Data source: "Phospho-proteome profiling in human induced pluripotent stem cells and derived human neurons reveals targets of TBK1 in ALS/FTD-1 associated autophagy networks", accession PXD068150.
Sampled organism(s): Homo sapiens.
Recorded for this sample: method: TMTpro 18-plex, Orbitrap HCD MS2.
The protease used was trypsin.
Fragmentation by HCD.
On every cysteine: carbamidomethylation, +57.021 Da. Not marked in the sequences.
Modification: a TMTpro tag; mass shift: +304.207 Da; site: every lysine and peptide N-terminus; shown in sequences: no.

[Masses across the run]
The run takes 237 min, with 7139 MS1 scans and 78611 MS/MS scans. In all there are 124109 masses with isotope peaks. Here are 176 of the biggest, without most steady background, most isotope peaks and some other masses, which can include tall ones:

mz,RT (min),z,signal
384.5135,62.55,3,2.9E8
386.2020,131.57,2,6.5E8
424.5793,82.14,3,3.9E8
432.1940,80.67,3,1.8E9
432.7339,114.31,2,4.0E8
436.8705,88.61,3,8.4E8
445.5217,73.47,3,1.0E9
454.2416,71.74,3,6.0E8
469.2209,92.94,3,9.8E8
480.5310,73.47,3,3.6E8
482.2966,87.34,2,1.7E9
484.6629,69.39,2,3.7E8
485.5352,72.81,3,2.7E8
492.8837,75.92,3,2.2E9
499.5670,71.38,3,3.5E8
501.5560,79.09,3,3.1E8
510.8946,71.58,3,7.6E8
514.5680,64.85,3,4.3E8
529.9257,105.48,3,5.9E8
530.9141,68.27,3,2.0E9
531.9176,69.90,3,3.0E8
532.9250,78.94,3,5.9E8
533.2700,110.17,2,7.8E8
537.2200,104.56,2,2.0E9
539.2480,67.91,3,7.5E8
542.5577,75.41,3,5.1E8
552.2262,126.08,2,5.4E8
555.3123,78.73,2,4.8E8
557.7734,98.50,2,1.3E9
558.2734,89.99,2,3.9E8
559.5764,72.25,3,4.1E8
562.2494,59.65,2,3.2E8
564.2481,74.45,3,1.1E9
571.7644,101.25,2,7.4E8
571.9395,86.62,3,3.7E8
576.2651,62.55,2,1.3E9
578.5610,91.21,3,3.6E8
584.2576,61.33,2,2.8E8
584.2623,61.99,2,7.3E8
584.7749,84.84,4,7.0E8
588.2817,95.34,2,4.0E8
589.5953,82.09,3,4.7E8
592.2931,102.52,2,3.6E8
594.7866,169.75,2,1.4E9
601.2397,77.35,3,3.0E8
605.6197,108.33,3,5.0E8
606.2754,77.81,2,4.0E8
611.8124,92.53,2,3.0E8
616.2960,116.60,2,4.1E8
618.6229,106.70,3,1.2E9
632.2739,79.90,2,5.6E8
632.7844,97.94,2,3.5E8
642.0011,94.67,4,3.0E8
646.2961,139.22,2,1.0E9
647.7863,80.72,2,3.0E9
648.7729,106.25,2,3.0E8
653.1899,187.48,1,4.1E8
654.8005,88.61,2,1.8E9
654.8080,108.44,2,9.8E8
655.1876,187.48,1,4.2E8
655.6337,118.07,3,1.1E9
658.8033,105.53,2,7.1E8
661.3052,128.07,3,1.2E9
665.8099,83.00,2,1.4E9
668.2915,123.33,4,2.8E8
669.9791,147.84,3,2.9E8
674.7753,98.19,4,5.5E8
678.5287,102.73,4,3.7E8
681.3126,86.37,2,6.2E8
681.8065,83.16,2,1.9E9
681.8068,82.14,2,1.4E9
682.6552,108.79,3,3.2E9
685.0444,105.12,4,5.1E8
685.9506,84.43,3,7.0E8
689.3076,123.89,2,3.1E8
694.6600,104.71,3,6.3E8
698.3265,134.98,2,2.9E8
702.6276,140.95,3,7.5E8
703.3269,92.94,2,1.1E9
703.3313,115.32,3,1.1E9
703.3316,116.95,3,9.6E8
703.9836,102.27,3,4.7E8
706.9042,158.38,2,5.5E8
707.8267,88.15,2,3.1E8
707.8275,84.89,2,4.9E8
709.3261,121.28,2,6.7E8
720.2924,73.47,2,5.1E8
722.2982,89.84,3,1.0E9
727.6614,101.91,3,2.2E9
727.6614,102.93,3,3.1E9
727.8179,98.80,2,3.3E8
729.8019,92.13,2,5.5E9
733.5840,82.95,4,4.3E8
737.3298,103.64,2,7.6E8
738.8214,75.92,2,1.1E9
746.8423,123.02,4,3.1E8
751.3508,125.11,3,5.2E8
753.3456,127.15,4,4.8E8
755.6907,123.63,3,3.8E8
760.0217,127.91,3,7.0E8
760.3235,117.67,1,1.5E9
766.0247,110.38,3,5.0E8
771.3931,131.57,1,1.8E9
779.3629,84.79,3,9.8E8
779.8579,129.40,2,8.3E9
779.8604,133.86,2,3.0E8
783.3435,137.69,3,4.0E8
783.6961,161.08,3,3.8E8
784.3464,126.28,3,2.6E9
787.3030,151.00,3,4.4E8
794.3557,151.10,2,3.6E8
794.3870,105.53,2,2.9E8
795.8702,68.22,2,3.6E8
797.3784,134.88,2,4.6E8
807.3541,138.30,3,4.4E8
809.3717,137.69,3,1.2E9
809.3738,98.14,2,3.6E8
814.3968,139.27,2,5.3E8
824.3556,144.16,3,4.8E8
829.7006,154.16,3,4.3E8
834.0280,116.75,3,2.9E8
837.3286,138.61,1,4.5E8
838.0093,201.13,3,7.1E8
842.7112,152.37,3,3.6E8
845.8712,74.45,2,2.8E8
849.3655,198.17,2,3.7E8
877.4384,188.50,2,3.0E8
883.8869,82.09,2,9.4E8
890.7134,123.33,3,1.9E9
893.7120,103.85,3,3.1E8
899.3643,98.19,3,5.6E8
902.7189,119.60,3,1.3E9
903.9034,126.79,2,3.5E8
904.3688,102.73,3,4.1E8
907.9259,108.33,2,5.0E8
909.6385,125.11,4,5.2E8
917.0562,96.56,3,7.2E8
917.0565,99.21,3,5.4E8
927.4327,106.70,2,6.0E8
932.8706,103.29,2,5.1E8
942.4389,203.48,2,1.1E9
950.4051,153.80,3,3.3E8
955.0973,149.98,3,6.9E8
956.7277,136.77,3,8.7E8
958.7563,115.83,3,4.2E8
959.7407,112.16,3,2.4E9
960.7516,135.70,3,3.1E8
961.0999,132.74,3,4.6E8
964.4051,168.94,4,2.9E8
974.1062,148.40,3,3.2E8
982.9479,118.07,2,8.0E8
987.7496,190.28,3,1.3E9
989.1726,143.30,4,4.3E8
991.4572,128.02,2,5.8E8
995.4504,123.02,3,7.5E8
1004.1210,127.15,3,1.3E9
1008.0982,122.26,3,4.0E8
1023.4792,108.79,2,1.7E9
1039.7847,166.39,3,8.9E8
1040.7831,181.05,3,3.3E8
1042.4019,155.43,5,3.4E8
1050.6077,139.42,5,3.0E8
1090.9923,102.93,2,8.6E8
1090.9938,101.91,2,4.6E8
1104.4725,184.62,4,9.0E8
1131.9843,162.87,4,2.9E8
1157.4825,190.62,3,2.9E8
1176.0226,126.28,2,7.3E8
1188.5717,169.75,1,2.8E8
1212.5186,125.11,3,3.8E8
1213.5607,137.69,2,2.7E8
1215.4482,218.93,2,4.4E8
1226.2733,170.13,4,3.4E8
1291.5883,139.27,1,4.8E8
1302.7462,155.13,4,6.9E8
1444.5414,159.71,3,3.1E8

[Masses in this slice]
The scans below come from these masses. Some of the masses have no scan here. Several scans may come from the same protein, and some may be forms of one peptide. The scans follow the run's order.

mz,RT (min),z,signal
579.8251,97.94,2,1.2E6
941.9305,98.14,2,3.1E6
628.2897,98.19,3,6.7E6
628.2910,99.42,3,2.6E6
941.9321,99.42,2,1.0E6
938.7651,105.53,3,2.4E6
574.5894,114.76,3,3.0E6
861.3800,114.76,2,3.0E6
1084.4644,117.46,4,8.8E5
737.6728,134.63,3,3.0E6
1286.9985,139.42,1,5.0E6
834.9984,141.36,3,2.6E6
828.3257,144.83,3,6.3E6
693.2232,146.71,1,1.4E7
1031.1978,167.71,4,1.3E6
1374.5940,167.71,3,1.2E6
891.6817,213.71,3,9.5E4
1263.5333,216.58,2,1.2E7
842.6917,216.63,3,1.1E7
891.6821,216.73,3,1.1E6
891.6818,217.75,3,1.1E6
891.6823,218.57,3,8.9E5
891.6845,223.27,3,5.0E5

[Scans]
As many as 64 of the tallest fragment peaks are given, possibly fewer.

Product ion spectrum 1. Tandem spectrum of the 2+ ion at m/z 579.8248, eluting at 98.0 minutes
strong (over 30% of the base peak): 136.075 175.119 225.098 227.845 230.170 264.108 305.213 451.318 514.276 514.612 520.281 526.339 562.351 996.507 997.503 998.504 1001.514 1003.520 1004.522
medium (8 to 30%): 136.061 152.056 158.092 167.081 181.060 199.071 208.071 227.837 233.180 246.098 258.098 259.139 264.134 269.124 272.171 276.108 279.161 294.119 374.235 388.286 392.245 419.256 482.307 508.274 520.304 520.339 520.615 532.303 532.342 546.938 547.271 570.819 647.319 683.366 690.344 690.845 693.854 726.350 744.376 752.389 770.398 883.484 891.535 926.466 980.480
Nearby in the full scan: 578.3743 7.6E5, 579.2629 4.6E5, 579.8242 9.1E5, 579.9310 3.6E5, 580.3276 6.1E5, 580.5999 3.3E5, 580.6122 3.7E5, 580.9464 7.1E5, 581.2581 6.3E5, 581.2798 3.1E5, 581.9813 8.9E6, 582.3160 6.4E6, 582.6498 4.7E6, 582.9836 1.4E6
Fragment matches: 175.119 is y1 +R, 392.245 is b1 +S, 520.304 is b2 +Q, 683.366 is b3 +Y, 770.398 is b4 +S, 883.484 is b5 +L, 158.092 is y1-NH3, 259.139 is y2-NH3, 752.389 is b4-H2O, 570.819 is precursor-H2O++, 136.075 is immonium Y, 305.213 is cleaved tag
Best match: SQYSLTR (probable)

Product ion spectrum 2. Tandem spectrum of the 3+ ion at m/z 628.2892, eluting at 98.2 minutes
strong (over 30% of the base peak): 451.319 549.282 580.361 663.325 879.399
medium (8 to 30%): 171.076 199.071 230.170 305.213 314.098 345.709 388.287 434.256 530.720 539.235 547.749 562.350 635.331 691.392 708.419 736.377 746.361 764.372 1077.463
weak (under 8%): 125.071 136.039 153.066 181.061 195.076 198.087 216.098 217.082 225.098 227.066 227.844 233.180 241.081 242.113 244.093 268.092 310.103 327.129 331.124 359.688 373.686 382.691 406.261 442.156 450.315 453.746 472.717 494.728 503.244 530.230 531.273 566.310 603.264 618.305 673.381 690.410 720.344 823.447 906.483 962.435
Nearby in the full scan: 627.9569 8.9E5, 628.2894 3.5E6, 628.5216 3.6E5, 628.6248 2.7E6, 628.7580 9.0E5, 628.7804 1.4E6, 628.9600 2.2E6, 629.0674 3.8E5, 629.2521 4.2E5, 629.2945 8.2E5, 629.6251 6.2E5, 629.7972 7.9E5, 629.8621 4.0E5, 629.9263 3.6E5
Fragment matches: 451.319 is y1 +K, 580.361 is y2 +E, 708.419 is y3 +Q, 823.447 is y4 +D, 434.256 is b1 +E, 549.282 is b2 +D, 663.325 is b3 +N, 764.372 is b4 +T, 879.399 is b5 +D, 562.350 is y2-H2O, 690.410 is y3-H2O, 691.392 is y3-NH3, 345.709 is y3-H2O++, 906.483 is y5-H3PO4, 453.746 is y5-H3PO4++, 531.273 is b2-H2O, 746.361 is b4-H2O, 962.435 is b6-H3PO4, 1077.463 is b7-H3PO4, 406.261 is a1, 635.331 is a3, 736.377 is a4, 198.087 is NT-H2O internal, 199.071 is TD-H2O internal, 216.098 is NT internal, 217.082 is TD internal, 244.093 is DQ internal, 331.124 is DNT internal, 305.213 is cleaved tag
Best match: EDNTDT(+79.97)DQEK (confident)

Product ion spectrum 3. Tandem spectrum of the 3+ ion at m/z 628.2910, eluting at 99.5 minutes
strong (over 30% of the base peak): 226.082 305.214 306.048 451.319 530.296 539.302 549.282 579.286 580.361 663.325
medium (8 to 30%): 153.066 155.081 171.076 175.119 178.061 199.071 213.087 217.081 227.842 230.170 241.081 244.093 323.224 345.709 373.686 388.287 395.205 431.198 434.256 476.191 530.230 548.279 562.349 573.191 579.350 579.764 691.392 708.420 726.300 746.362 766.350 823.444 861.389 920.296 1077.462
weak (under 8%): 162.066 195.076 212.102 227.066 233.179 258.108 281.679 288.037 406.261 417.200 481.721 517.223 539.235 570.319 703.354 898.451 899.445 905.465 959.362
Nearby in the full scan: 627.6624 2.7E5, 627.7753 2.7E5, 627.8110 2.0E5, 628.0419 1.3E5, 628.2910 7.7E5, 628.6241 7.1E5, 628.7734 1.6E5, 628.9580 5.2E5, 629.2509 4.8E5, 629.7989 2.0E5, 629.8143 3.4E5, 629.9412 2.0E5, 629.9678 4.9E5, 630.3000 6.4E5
Same precursor as scan 2. A modification may sit on another residue here, which would move the fragments between the two sites. Shared peaks include scan 2's b1, b2, b3, y1, y2, y3 and y4.
Fragment matches: 451.319 is y1 +K, 580.361 is y2 +E, 708.420 is y3 +Q, 823.444 is y4 +D, 434.256 is b1 +E, 549.282 is b2 +D, 663.325 is b3 +N, 959.362 is b5 +T(+79.97)D, 562.349 is y2-H2O, 281.679 is y2-H2O++, 691.392 is y3-NH3, 345.709 is y3-H2O++, 746.362 is b4-H3PO4, 861.389 is b5-H3PO4, 1077.462 is b7-H3PO4, 406.261 is a1, 305.214 is cleaved tag
Best match: EDNT(+79.97)DTDQEK (confident)

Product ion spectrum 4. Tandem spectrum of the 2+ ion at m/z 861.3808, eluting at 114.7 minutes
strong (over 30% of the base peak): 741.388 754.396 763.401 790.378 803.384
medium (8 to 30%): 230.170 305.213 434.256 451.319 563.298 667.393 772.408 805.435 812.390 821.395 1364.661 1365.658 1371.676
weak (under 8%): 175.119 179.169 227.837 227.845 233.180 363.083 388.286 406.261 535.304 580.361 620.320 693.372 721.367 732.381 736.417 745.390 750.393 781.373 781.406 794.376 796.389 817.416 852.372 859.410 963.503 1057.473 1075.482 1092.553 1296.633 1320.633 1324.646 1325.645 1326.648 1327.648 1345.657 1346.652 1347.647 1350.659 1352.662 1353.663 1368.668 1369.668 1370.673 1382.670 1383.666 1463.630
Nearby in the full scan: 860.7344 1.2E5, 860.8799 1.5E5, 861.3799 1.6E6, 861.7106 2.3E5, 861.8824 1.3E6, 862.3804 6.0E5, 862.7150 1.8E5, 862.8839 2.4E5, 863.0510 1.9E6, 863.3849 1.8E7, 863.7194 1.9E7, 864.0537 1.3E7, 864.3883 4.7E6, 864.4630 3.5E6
Fragment matches: 451.319 is y1 +K, 580.361 is y2 +E, 667.393 is y3 +S, 434.256 is b1 +E, 563.298 is b2 +E, 620.320 is b3 +G, 721.367 is b4 +T, 736.417 is y4-H3PO4, 406.261 is a1, 535.304 is a2, 693.372 is a4, 812.390 is precursor-H3PO4++, 852.372 is precursor-H2O++, 305.213 is cleaved tag
Best match: EEGTS(+79.97)S(+79.97)SEK (probable)

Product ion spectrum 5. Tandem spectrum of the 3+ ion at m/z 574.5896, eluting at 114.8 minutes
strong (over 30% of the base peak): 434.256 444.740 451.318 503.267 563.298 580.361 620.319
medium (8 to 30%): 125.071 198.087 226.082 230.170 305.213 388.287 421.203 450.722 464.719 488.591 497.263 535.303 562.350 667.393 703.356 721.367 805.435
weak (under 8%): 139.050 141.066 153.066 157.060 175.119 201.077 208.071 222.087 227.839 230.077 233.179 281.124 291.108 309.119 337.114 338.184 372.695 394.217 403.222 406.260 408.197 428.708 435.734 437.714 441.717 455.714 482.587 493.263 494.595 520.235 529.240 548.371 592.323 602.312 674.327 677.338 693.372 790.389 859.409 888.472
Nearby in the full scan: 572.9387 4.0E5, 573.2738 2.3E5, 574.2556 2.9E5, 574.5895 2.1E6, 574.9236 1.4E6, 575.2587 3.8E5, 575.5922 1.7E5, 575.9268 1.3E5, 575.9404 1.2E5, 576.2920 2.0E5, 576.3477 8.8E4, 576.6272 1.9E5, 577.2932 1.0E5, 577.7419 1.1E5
Same neutral mass as scan 4, in a different charge state and at about the same time. The peaks in common include that scan's b1, b2, b3, b4, y1, y2 and y3.
Fragment matches: 451.318 is y1 +K, 580.361 is y2 +E, 667.393 is y3 +S, 434.256 is b1 +E, 563.298 is b2 +E, 620.319 is b3 +G, 721.367 is b4 +T, 562.350 is y2-H2O, 602.312 is b3-H2O, 703.356 is b4-H2O, 790.389 is b5-H3PO4, 406.260 is a1, 535.303 is a2, 592.323 is a3, 693.372 is a4, 305.213 is cleaved tag
Best match: EEGTS(+79.97)S(+79.97)SEK (probable); or EEGTS(+79.97)SS(+79.97)EK (unlikely); or EEGTSS(+79.97)S(+79.97)EK (unlikely)
The peaks do not settle the modification site.

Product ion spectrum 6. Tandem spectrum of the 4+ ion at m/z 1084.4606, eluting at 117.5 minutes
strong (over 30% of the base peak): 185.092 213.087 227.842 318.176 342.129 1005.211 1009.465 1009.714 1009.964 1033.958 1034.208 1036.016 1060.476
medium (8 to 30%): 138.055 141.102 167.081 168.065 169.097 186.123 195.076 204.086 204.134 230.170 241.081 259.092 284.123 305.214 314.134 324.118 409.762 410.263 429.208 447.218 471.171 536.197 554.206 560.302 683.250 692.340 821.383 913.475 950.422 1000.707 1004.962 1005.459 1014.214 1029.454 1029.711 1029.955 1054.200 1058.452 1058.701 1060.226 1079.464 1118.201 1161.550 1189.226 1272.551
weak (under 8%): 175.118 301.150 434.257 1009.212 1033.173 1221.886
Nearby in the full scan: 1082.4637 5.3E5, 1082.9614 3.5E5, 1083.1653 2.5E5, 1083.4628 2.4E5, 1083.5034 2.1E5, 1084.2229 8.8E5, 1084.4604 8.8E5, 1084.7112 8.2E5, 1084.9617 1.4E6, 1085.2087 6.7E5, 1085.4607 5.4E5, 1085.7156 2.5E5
Fragment matches: 175.118 is y1 +R, 409.762 is y5++, 434.257 is b1 +E, 692.340 is b3 +EE, 821.383 is b4 +E, 950.422 is b5 +E, 1079.464 is b6 +E, 305.214 is cleaved tag, 410.263 is y5++ isotope
Best match: EEEEEEEEEEEEEEEDENDDSKS(+79.97)PGKGR as its M+2 isotope (unlikely); or EEEEEEEEEEEEEEEDEN(+0.98)DDS(+79.97)KSPGKGR as its M+1 isotope (unlikely); or EEEEEEEEEEEEEEEDENDDS(+79.97)KSPGKGR as its M+2 isotope (unlikely)

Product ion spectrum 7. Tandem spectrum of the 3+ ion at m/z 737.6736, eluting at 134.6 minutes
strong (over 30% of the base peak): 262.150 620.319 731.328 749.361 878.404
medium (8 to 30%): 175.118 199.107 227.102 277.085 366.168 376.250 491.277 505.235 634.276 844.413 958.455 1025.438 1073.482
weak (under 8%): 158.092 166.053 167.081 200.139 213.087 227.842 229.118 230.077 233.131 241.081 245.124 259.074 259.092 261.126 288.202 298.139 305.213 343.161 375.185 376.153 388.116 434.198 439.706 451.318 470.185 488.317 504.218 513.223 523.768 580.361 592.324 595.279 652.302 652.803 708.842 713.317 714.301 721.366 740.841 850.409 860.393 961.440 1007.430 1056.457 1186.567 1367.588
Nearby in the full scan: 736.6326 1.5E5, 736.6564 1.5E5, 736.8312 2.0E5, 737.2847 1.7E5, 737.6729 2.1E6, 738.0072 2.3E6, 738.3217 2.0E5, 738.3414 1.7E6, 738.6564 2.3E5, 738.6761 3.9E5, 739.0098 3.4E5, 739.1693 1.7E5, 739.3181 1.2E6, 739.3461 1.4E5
Fragment matches: 175.118 is y1 +R, 262.150 is y2 +S, 434.198 is y4 +GD, 505.235 is y5 +A, 634.276 is y6 +E, 731.328 is y7 +P, 366.168 is y7++, 844.413 is y8 +L, 958.455 is y9 +N, 1073.482 is y10 +D, 1186.567 is y11 +L, 376.250 is b1 +A, 491.277 is b2 +D, 620.319 is b3 +E, 749.361 is b4 +E, 878.404 is b5 +E, 1025.438 is b6 +M(+15.99), 1367.588 is b9 +LDN, 158.092 is y1-NH3, 245.124 is y2-NH3, 713.317 is y7-H2O, 714.301 is y7-NH3, 1056.457 is y10-NH3, 860.393 is b5-H2O, 961.440 is b6-CH4SO, 1007.430 is b6-H2O, 592.324 is a3, 721.366 is a4, 850.409 is a5, 199.107 is PE-CO internal, 227.102 is PE internal, 229.118 is LD internal, 230.077 is DN internal, 233.131 is M(+15.99)L-CO internal, 241.081 is EE-H2O internal, 259.074 is EM(+15.99)-H2O internal, 259.092 is EE internal, 261.126 is M(+15.99)L internal, 277.085 is EM(+15.99) internal, 298.139 is PEA internal, 343.161 is LDN internal, 376.153 is M(+15.99)LD internal, 470.185 is PEAGD internal, 305.213 is cleaved tag
Best match: ADEEEM(+15.99)LDNLPEAGDSR (confident)

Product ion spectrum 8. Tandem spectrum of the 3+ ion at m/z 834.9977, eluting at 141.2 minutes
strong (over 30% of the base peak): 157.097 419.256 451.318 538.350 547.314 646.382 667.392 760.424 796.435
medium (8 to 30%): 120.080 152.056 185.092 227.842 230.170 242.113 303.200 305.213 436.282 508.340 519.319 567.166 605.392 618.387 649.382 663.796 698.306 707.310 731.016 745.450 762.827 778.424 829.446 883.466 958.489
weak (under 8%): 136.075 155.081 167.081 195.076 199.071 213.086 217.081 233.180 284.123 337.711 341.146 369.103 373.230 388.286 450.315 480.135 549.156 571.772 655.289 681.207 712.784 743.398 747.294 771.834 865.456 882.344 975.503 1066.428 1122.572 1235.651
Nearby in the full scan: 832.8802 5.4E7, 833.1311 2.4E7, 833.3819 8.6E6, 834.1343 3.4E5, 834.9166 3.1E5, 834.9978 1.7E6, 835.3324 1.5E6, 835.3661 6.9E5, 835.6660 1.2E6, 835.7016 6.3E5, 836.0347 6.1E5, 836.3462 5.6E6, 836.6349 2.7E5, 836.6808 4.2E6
Fragment matches: 451.318 is y1 +K, 538.350 is y2 +S, 667.392 is y3 +E, 796.435 is y4 +E, 883.466 is y5 +S, 419.256 is b1 +N, 547.314 is b2 +Q, 646.382 is b3 +V, 760.424 is b4 +N, 649.382 is y3-H2O, 778.424 is y4-H2O, 865.456 is y5-H2O, 743.398 is b4-NH3, 829.446 is b5-H3PO4, 958.489 is b6-H3PO4, 519.319 is a2, 618.387 is a3, 199.071 is SE-H2O internal, 217.081 is SE internal, 305.213 is cleaved tag
Best match: NQVNS(+79.97)ES(+79.97)DS(+79.97)DSEESK (probable); or NQVNS(+79.97)ESDS(+79.97)DS(+79.97)EESK (unlikely)
The peaks do not settle the modification site.

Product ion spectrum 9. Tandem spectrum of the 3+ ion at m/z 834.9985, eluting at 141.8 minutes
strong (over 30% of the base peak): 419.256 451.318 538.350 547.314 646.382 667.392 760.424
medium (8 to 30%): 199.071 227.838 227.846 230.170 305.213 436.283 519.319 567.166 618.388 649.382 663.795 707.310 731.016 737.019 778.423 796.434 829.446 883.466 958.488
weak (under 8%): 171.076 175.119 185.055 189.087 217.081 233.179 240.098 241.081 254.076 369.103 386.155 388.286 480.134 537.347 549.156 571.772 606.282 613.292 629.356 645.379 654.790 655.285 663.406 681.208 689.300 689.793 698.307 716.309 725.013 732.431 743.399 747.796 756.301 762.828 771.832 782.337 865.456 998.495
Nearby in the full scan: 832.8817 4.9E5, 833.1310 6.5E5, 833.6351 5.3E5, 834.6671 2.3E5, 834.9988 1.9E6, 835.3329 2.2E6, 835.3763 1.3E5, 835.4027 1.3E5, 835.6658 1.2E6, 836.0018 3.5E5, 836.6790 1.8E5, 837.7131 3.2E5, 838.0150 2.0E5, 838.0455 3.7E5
Same precursor as scan 8. Recurring here: scan 8's b2, b3, b4, y1, y2, y3, y4 and y5.
Fragment matches: 451.318 is y1 +K, 538.350 is y2 +S, 667.392 is y3 +E, 796.434 is y4 +E, 883.466 is y5 +S, 998.495 is y6 +D, 419.256 is b1 +N, 547.314 is b2 +Q, 646.382 is b3 +V, 760.424 is b4 +N, 649.382 is y3-H2O, 778.423 is y4-H2O, 865.456 is y5-H2O, 629.356 is b3-NH3, 743.399 is b4-NH3, 829.446 is b5-H3PO4, 958.488 is b6-H3PO4, 519.319 is a2, 618.388 is a3, 732.431 is a4, 189.087 is SE-CO internal, 199.071 is SE-H2O internal, 217.081 is SE internal, 305.213 is cleaved tag
Best match: NQVNS(+79.97)ES(+79.97)DS(+79.97)DSEESK (confident)

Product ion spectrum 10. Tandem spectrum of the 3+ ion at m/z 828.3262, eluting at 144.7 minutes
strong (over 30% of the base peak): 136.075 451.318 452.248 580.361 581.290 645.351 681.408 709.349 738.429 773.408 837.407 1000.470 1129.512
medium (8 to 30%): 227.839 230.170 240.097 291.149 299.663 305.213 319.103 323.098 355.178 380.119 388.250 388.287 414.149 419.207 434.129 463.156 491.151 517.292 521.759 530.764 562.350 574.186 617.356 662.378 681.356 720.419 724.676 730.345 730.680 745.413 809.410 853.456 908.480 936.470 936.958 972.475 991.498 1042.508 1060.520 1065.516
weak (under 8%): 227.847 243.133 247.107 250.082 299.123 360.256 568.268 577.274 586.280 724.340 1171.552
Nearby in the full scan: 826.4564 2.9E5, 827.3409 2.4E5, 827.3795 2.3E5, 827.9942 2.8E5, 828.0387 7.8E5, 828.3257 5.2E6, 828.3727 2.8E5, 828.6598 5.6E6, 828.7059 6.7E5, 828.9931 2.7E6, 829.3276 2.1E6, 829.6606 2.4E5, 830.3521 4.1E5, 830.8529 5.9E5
Fragment matches: 451.318 is y1 +K, 580.361 is y2 +E, 681.408 is y3 +T, 738.429 is y4 +G, 853.456 is y5 +D, 452.248 is b1 +M(+15.99), 581.290 is b2 +E, 709.349 is b3 +Q, 837.407 is b4 +Q, 1000.470 is b5 +Y, 1129.512 is b6 +E, 562.350 is y2-H2O, 720.419 is y4-H2O, 517.292 is b2-CH4SO, 645.351 is b3-CH4SO, 773.408 is b4-CH4SO, 936.470 is b5-CH4SO, 1065.516 is b6-CH4SO, 681.356 is a3, 809.410 is a4, 972.475 is a5, 136.075 is immonium Y, 305.213 is cleaved tag
Best match: M(+15.99)EQQYES(+79.97)S(+79.97)S(+79.97)DGTEK (confident)

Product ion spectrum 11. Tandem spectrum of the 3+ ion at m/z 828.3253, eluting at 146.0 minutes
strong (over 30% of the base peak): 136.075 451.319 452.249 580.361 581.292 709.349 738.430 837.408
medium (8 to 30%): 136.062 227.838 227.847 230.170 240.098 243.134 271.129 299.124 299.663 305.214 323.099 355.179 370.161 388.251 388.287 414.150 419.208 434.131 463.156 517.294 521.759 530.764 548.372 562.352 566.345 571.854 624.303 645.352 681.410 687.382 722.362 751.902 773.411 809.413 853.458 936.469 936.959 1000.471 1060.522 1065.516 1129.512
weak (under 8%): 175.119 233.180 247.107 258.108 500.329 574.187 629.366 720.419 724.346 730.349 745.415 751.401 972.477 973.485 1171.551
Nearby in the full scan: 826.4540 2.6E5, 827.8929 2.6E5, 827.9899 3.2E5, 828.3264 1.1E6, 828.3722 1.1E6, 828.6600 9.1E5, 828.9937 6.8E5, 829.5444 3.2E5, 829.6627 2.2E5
Same precursor as scan 10. Recurring here: that scan's b4, b5, b6, y1, y2, y3, y4 and y5.
Fragment matches: 451.319 is y1 +K, 580.361 is y2 +E, 681.410 is y3 +T, 738.430 is y4 +G, 853.458 is y5 +D, 452.249 is b1 +M(+15.99), 581.292 is b2 +E, 709.349 is b3 +Q, 837.408 is b4 +Q, 1000.471 is b5 +Y, 1129.512 is b6 +E, 562.352 is y2-H2O, 720.419 is y4-H2O, 517.294 is b2-CH4SO, 645.352 is b3-CH4SO, 773.411 is b4-CH4SO, 936.469 is b5-CH4SO, 1065.516 is b6-CH4SO, 809.413 is a4, 972.477 is a5, 240.098 is EQ-H2O internal, 258.108 is EQ internal, 136.075 is immonium Y, 305.214 is cleaved tag, 973.485 is a5 isotope
Best match: M(+15.99)EQQYES(+79.97)S(+79.97)S(+79.97)DGTEK (confident)

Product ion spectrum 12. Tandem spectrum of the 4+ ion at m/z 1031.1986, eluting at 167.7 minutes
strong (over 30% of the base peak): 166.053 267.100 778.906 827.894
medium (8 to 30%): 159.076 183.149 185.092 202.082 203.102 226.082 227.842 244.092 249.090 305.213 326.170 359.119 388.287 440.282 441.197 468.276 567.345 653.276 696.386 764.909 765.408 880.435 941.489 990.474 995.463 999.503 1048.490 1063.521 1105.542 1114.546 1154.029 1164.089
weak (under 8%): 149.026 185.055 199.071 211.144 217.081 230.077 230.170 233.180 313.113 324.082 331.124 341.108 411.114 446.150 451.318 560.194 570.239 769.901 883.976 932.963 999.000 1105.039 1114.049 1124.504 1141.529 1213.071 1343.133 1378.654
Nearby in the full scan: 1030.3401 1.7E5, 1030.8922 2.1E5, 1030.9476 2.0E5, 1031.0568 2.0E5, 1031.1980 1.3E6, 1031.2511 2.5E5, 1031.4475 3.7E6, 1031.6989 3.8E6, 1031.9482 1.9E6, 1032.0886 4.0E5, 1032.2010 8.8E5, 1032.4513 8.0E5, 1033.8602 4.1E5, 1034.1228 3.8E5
Fragment matches: 166.053 is y1 +M(+15.99), 267.100 is y2 +T, 468.276 is b1 +Y, 567.345 is b2 +V, 696.386 is b3 +E, 827.894 is b8++, 932.963 is b10++ +PL, 990.474 is b11++ +D, 203.102 is y2-CH4SO, 249.090 is y2-H2O, 765.408 is b4-H3PO4, 880.435 is b5-H3PO4, 995.463 is b6-H3PO4, 1124.504 is b7-H3PO4, 778.906 is b8-H3PO4++, 883.976 is b10-H3PO4++, 941.489 is b11-H3PO4++, 999.000 is b12-H3PO4++, 1063.521 is b13-H3PO4++, 1114.049 is b14-H3PO4++, 1154.029 is b14-H2O++, 440.282 is a1, 159.076 is AS internal, 183.149 is PL-CO internal, 199.071 is SE-H2O internal, 202.082 is SN internal, 211.144 is PL internal, 217.081 is SE internal, 226.082 is NE-H2O internal, 230.077 is ND internal, 244.092 is NE internal, 313.113 is SNE-H2O internal, 326.170 is PLD internal, 331.124 is SNE internal, 341.108 is NED-H2O internal, 359.119 is NED internal, 441.197 is PLDD internal, 446.150 is SEND internal, 570.239 is PLDDE internal, 305.213 is cleaved tag, 1114.546 is b14-H3PO4++ isotope
Best match: YVES(+79.97)DDEKPLDDETVNEDASNENSENDITM(+15.99) (confident)

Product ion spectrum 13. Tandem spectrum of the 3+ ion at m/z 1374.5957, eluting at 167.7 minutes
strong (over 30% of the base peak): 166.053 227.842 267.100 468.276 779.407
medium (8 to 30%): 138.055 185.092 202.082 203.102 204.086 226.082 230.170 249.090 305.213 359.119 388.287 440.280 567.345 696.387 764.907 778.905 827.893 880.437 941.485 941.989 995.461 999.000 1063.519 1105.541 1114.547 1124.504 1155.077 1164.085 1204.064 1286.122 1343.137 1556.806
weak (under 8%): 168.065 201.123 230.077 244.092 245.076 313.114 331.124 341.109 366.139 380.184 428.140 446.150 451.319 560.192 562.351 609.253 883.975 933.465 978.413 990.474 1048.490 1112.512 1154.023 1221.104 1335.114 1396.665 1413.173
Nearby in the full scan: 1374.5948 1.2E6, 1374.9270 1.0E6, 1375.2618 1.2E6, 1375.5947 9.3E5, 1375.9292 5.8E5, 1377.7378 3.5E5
Same neutral mass as scan 12, in a different charge state and at about the same time. Shared peaks include scan 12's b1, b2, b3, b8++, b11++, y1 and y2.
Fragment matches: 166.053 is y1 +M(+15.99), 267.100 is y2 +T, 380.184 is y3 +I, 609.253 is y5 +ND, 468.276 is b1 +Y, 567.345 is b2 +V, 696.387 is b3 +E, 978.413 is b5 +S(+79.97)D, 827.893 is b8++ +DEK, 990.474 is b11++ +PLD, 1112.512 is b13++ +DE, 203.102 is y2-CH4SO, 249.090 is y2-H2O, 880.437 is b5-H3PO4, 995.461 is b6-H3PO4, 1124.504 is b7-H3PO4, 1556.806 is b8-H3PO4, 778.905 is b8-H3PO4++, 883.975 is b10-H3PO4++, 941.485 is b11-H3PO4++, 999.000 is b12-H3PO4++, 1063.519 is b13-H3PO4++, 1154.023 is b14-H2O++, 1204.064 is b15-NH3++, 440.280 is a1, 201.123 is TV internal, 202.082 is SN internal, 226.082 is NE-H2O internal, 230.077 is ND internal, 244.092 is NE internal, 245.076 is DE internal, 313.114 is SNE-H2O internal, 331.124 is SNE internal, 341.109 is NED-H2O internal, 359.119 is NED internal, 446.150 is SEND internal, 562.351 is EK internal, 305.213 is cleaved tag, 779.407 is b8-H3PO4++ isotope, 941.989 is b11-H3PO4++ isotope
Best match: YVES(+79.97)DDEKPLDDETVNEDASNENSENDITM(+15.99) (confident)

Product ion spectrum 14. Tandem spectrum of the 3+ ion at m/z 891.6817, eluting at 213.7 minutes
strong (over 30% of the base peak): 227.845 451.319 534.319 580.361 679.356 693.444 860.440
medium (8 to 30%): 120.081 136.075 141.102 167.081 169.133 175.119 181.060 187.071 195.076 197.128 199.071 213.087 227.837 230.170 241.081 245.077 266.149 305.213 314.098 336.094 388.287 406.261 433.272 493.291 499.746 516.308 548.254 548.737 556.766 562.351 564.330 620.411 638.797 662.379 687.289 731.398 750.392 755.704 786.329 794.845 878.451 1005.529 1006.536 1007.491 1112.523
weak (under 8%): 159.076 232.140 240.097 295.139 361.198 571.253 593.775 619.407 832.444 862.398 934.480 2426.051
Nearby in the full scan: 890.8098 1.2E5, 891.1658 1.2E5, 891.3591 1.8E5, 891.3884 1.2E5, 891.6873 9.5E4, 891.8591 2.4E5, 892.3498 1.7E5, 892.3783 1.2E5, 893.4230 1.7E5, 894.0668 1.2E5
Fragment matches: 451.319 is y1 +K, 580.361 is y2 +E, 693.444 is y3 +L, 433.272 is b1 +Q, 534.319 is b2 +T, 662.379 is b3 +Q, 878.451 is b5 +SE, 562.351 is y2-H2O, 1006.536 is y6-H3PO4, 516.308 is b2-H2O, 731.398 is b4-H2O, 860.440 is b5-H2O, 136.075 is immonium Y, 305.213 is cleaved tag
Best match: QTQSES(+79.97)S(+79.97)NY(+79.97)DS(+79.97)ELEK (possible); or QTQS(+79.97)ES(+79.97)S(+79.97)NYDS(+79.97)ELEK (unlikely); or QTQS(+79.97)ESS(+79.97)NY(+79.97)DS(+79.97)ELEK (unlikely); or QTQS(+79.97)ES(+79.97)SNY(+79.97)DS(+79.97)ELEK (unlikely)
The peaks do not settle the modification site.

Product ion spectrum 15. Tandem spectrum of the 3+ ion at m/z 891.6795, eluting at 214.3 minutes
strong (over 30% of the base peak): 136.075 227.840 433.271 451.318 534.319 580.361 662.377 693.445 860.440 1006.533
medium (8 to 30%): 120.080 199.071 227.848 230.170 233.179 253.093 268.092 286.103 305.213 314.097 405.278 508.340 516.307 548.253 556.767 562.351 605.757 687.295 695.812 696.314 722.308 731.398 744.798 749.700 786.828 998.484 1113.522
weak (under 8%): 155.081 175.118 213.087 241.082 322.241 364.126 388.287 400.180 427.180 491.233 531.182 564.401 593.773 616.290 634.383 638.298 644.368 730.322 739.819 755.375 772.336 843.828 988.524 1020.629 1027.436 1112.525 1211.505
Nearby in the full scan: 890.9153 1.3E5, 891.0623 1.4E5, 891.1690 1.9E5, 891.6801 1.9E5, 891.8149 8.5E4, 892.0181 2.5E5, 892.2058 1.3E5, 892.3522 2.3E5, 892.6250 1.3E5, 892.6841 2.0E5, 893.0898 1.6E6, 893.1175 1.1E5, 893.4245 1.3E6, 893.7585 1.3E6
Fragment matches: 451.318 is y1 +K, 580.361 is y2 +E, 693.445 is y3 +L, 433.271 is b1 +Q, 534.319 is b2 +T, 662.377 is b3 +Q, 562.351 is y2-H2O, 1006.533 is y6-H3PO4, 516.307 is b2-H2O, 644.368 is b3-H2O, 731.398 is b4-H3PO4, 860.440 is b5-H3PO4, 1027.436 is b6-H3PO4, 405.278 is a1, 634.383 is a3, 136.075 is immonium Y, 305.213 is cleaved tag
Best match: QTQS(+79.97)ES(+79.97)S(+79.97)NYDS(+79.97)ELEK (likely); or QTQS(+79.97)ES(+79.97)SNY(+79.97)DS(+79.97)ELEK (unlikely); or QTQS(+79.97)ESS(+79.97)NY(+79.97)DS(+79.97)ELEK (unlikely)
The peaks do not settle the modification site.

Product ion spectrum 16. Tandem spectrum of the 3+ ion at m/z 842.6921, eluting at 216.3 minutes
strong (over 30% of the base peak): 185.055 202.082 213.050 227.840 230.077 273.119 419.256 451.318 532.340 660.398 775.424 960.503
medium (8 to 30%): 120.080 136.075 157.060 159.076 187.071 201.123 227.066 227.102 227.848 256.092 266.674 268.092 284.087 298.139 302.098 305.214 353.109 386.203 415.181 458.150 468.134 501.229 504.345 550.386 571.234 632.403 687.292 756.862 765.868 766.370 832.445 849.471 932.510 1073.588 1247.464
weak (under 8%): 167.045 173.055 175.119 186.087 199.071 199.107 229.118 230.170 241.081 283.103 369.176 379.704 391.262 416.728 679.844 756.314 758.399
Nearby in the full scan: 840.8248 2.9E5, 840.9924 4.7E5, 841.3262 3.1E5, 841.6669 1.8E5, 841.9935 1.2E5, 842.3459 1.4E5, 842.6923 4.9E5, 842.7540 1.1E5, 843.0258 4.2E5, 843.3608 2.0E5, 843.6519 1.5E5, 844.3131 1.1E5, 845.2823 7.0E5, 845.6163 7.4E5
Fragment matches: 419.256 is b1 +N, 532.340 is b2 +L, 660.398 is b3 +Q, 775.424 is b4 +D, 832.445 is b5 +G, 960.503 is b6 +Q, 1073.588 is b7 +I, 202.082 is y2-H3PO4, 273.119 is y3-H3PO4, 386.203 is y4-H3PO4, 501.229 is y5-H3PO4, 687.292 is y7-H3PO4, 758.399 is b4-NH3, 391.262 is a1, 504.345 is a2, 632.403 is a3, 932.510 is a6, 159.076 is TG internal, 173.055 is DG internal, 186.087 is GQ internal, 187.071 is GE internal, 201.123 is DL-CO internal, 229.118 is DL internal, 284.087 is GED-H2O internal, 302.098 is GED internal, 415.181 is DLGE internal, 305.214 is cleaved tag
Best match: NLQDGQIS(+79.97)DTGDLGEDIAS(+79.97)N (likely); or NLQDGQISDT(+79.97)GDLGEDIAS(+79.97)N (unlikely)
The peaks do not settle the modification site.

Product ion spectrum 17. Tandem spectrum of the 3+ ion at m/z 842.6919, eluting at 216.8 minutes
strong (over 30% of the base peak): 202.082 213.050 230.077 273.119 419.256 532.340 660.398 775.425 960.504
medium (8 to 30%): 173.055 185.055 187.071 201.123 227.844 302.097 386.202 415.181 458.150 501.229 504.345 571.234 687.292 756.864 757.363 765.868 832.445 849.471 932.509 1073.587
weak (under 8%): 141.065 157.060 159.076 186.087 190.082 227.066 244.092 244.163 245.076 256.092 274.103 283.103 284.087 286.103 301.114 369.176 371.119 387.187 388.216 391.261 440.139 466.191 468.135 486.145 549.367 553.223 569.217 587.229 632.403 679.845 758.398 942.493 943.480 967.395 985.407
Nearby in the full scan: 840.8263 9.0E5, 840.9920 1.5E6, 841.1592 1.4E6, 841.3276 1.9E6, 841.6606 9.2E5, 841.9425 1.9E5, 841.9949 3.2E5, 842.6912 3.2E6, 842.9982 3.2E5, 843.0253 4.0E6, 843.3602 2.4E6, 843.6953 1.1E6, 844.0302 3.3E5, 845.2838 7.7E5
Fragment matches: 419.256 is b1 +N, 532.340 is b2 +L, 660.398 is b3 +Q, 775.425 is b4 +D, 832.445 is b5 +G, 960.504 is b6 +Q, 1073.587 is b7 +I, 202.082 is y2-H3PO4, 273.119 is y3-H3PO4, 386.202 is y4-H3PO4, 501.229 is y5-H3PO4, 687.292 is y7-H3PO4, 758.398 is b4-NH3, 942.493 is b6-H2O, 943.480 is b6-NH3, 391.261 is a1, 504.345 is a2, 632.403 is a3, 932.509 is a6, 141.065 is TG-H2O internal, 159.076 is TG internal, 173.055 is DG internal, 186.087 is GQ internal, 187.071 is GE internal, 227.066 is ED-H2O internal, 244.092 is QD internal, 245.076 is ED internal, 256.092 is DTG-H2O internal, 274.103 is DTG internal, 284.087 is GED-H2O internal, 301.114 is QDG internal, 302.097 is GED internal, 387.187 is TGDL internal, 415.181 is DLGE internal
Best match: NLQDGQIS(+79.97)DTGDLGEDIAS(+79.97)N (likely); or NLQDGQISDT(+79.97)GDLGEDIAS(+79.97)N (unlikely)
The peaks do not settle the modification site.

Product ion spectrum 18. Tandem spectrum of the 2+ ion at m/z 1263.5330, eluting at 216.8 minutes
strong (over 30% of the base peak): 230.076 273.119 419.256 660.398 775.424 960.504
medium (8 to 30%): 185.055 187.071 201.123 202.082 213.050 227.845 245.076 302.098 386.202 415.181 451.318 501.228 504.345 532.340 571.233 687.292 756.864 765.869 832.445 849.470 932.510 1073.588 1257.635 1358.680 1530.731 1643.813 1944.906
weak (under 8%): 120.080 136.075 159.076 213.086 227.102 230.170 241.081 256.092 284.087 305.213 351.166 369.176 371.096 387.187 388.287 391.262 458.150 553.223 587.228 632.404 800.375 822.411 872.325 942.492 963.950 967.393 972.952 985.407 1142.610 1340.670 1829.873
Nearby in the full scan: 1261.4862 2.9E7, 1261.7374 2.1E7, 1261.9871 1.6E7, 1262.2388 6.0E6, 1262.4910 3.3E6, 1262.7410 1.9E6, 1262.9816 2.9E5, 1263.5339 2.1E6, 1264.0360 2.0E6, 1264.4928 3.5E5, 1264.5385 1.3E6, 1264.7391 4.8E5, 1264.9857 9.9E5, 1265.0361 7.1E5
Fragment matches: 371.096 is y3 +AS(+79.97)N, 419.256 is b1 +N, 532.340 is b2 +L, 660.398 is b3 +Q, 775.424 is b4 +D, 832.445 is b5 +G, 960.504 is b6 +Q, 1073.588 is b7 +I, 202.082 is y2-H3PO4, 273.119 is y3-H3PO4, 386.202 is y4-H3PO4, 501.228 is y5-H3PO4, 687.292 is y7-H3PO4, 800.375 is y8-H3PO4, 942.492 is b6-H2O, 1142.610 is b8-H3PO4, 1257.635 is b9-H3PO4, 1358.680 is b10-H3PO4, 1530.731 is b12-H3PO4, 1643.813 is b13-H3PO4, 1829.873 is b15-H3PO4, 1944.906 is b16-H3PO4, 391.262 is a1, 504.345 is a2, 632.404 is a3, 932.510 is a6, 159.076 is TG internal, 187.071 is GE internal, 245.076 is ED internal, 284.087 is GED-H2O internal, 302.098 is GED internal, 387.187 is TGDL internal, 415.181 is DLGE internal, 305.213 is cleaved tag
Best match: NLQDGQIS(+79.97)DTGDLGEDIAS(+79.97)N (probable); or NLQDGQISDT(+79.97)GDLGEDIAS(+79.97)N (unlikely)
The peaks do not settle the modification site.

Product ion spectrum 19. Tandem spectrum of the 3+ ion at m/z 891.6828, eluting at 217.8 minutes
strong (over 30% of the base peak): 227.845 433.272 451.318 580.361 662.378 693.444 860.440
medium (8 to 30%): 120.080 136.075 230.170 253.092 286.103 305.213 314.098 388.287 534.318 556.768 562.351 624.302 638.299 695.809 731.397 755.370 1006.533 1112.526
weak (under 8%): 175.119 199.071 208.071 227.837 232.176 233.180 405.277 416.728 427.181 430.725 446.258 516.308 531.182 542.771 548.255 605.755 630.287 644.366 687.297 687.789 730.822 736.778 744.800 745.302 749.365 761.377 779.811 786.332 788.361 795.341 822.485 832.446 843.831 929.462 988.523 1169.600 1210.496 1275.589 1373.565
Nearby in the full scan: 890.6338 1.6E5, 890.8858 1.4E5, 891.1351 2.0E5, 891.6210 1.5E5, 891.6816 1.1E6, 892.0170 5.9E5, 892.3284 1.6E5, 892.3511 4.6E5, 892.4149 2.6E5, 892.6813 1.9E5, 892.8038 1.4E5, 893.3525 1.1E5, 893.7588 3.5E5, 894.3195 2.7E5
Fragment matches: 451.318 is y1 +K, 580.361 is y2 +E, 693.444 is y3 +L, 822.485 is y4 +E, 433.272 is b1 +Q, 534.318 is b2 +T, 662.378 is b3 +Q, 562.351 is y2-H2O, 446.258 is y5-H3PO4++, 1006.533 is y6-H3PO4, 1169.600 is y7-H3PO4, 516.308 is b2-H2O, 644.366 is b3-H2O, 731.397 is b4-H3PO4, 860.440 is b5-H3PO4, 405.277 is a1, 136.075 is immonium Y, 305.213 is cleaved tag
Best match: QTQS(+79.97)ES(+79.97)S(+79.97)NYDS(+79.97)ELEK (probable)

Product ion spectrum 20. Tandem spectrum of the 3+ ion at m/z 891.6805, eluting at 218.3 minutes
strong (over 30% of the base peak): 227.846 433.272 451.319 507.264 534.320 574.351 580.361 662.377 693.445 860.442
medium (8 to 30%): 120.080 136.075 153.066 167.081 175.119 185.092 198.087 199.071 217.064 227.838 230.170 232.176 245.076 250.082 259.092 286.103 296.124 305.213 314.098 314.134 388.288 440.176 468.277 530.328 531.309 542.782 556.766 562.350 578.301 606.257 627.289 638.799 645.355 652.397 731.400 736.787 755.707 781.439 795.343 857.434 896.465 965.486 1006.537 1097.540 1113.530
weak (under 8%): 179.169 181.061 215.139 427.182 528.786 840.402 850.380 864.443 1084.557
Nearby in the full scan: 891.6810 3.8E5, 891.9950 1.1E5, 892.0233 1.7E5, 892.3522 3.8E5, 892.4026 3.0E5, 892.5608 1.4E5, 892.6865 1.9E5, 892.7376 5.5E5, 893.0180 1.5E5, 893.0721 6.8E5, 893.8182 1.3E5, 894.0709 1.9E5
The same precursor as scan 19. Recurring here: scan 19's b1, b2, b3, y1, y2 and y3.
Fragment matches: 451.319 is y1 +K, 580.361 is y2 +E, 693.445 is y3 +L, 433.272 is b1 +Q, 534.320 is b2 +T, 662.377 is b3 +Q, 562.350 is y2-H2O, 1006.537 is y6-H3PO4, 645.355 is b3-NH3, 731.400 is b4-H3PO4, 860.442 is b5-H3PO4, 136.075 is immonium Y, 305.213 is cleaved tag
Best match: QTQS(+79.97)ES(+79.97)S(+79.97)NYDS(+79.97)ELEK (possible); or QTQS(+79.97)ESS(+79.97)NY(+79.97)DS(+79.97)ELEK (unlikely); or QTQS(+79.97)ES(+79.97)SNY(+79.97)DS(+79.97)ELEK (unlikely)
The peaks do not settle the modification site.

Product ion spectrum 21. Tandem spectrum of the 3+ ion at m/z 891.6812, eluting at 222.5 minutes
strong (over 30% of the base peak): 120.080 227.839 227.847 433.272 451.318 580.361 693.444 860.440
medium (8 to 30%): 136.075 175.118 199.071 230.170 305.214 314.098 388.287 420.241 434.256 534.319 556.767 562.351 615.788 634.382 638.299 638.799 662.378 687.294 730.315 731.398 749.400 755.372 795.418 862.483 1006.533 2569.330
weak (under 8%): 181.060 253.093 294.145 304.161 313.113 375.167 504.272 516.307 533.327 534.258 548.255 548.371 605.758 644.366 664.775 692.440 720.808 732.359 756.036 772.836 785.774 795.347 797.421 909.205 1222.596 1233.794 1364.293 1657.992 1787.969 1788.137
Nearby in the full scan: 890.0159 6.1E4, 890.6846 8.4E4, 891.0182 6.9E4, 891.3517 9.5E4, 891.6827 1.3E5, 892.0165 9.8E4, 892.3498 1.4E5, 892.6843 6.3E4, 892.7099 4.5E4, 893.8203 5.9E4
Fragment matches: 451.318 is y1 +K, 580.361 is y2 +E, 693.444 is y3 +L, 433.272 is b1 +Q, 534.319 is b2 +T, 662.378 is b3 +Q, 562.351 is y2-H2O, 1006.533 is y6-H3PO4, 516.307 is b2-H2O, 644.366 is b3-H2O, 731.398 is b4-H3PO4, 860.440 is b5-H3PO4, 634.382 is a3, 136.075 is immonium Y, 305.214 is cleaved tag
Best match: QTQS(+79.97)ES(+79.97)S(+79.97)NYDS(+79.97)ELEK (possible); or QTQSES(+79.97)S(+79.97)NY(+79.97)DS(+79.97)ELEK (unlikely); or QTQS(+79.97)ES(+79.97)SNY(+79.97)DS(+79.97)ELEK (unlikely); or QTQS(+79.97)ESS(+79.97)NY(+79.97)DS(+79.97)ELEK (unlikely)
The peaks do not settle the modification site.

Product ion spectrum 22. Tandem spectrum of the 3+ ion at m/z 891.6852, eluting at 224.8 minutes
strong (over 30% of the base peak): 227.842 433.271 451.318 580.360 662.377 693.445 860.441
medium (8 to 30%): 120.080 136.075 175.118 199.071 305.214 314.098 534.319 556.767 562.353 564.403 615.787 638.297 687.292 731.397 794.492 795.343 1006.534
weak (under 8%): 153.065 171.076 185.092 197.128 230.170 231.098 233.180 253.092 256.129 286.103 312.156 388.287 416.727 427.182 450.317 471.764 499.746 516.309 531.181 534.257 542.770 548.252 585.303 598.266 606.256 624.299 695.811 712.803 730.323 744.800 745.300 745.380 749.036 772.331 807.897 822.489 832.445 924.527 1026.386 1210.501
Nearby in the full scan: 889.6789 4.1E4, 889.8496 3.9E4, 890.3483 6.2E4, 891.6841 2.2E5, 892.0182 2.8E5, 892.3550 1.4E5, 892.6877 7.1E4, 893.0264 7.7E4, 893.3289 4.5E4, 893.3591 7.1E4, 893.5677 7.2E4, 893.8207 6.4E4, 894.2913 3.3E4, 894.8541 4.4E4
Same precursor as scan 19, but 7 min later. The peaks in common include that scan's b1, b2, b3, y1, y2, y3 and y4.
Fragment matches: 451.318 is y1 +K, 580.360 is y2 +E, 693.445 is y3 +L, 822.489 is y4 +E, 433.271 is b1 +Q, 534.319 is b2 +T, 662.377 is b3 +Q, 562.353 is y2-H2O, 1006.534 is y6-H3PO4, 585.303 is y7-H3PO4++, 516.309 is b2-H2O, 731.397 is b4-H3PO4, 860.441 is b5-H3PO4, 136.075 is immonium Y, 305.214 is cleaved tag
Best match: QTQS(+79.97)ES(+79.97)S(+79.97)NYDS(+79.97)ELEK (likely); or QTQS(+79.97)ES(+79.97)SNY(+79.97)DS(+79.97)ELEK (unlikely); or QTQS(+79.97)ESS(+79.97)NY(+79.97)DS(+79.97)ELEK (unlikely)
The peaks do not settle the modification site.

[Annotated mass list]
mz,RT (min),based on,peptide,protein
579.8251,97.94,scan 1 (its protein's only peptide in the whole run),SQYSLTR,UBE2Q1 (rests on one peptide)
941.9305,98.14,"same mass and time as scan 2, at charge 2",EDNTDT(+79.97)DQEK,KIF21A
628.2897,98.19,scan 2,EDNTDT(+79.97)DQEK,KIF21A
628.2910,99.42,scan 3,EDNT(+79.97)DTDQEK,KIF21A
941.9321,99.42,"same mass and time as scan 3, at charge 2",EDNT(+79.97)DTDQEK,KIF21A
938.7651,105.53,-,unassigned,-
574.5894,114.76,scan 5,EEGTS(+79.97)S(+79.97)SEK (site uncertain),ATRX
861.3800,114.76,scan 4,EEGTS(+79.97)S(+79.97)SEK,ATRX
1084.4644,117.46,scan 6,EEEEEEEEEEEEEEEDENDDSKS(+79.97)PGKGR as its M+2 isotope (only a guess),"ATRX, if the peptide is right"
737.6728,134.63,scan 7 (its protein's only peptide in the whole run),ADEEEM(+15.99)LDNLPEAGDSR,UBE2T (rests on one peptide)
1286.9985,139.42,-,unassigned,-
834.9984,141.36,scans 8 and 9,NQVNS(+79.97)ES(+79.97)DS(+79.97)DSEESK,ATRX
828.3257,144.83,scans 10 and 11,M(+15.99)EQQYES(+79.97)S(+79.97)S(+79.97)DGTEK,ATRX
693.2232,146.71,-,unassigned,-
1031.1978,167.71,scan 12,YVES(+79.97)DDEKPLDDETVNEDASNENSENDITM(+15.99),ATRX
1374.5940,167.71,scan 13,YVES(+79.97)DDEKPLDDETVNEDASNENSENDITM(+15.99),ATRX
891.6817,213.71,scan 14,QTQSES(+79.97)S(+79.97)NY(+79.97)DS(+79.97)ELEK (site uncertain),ATRX
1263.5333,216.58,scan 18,NLQDGQIS(+79.97)DTGDLGEDIAS(+79.97)N (site uncertain),KIF21A
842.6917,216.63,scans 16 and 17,NLQDGQIS(+79.97)DTGDLGEDIAS(+79.97)N (site uncertain),KIF21A
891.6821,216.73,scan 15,QTQS(+79.97)ES(+79.97)S(+79.97)NYDS(+79.97)ELEK (site uncertain),ATRX
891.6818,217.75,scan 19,QTQS(+79.97)ES(+79.97)S(+79.97)NYDS(+79.97)ELEK,ATRX
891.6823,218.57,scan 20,QTQS(+79.97)ES(+79.97)S(+79.97)NYDS(+79.97)ELEK (site uncertain),ATRX
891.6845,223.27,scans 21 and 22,QTQS(+79.97)ES(+79.97)S(+79.97)NYDS(+79.97)ELEK (site uncertain),ATRX

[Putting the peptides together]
- Scans 2, 3, 16, 17 and 18: 2 peptides of Kinesin-like protein KIF21A (KIF21A, Q7Z4S6). These scans cover residues 576-585 and 1655-1674 of its 1674 residues.
- Scans 4, 5, 8, 9, 10, 11, 12, 13, 14, 15, 19, 20, 21 and 22: 5 peptides of Transcriptional regulator ATRX (ATRX, P46100). These scans cover residues 62-70, 89-118, 809-823, 1005-1018 and 1318-1332 of its 2492 residues. Scan 6 may belong here too.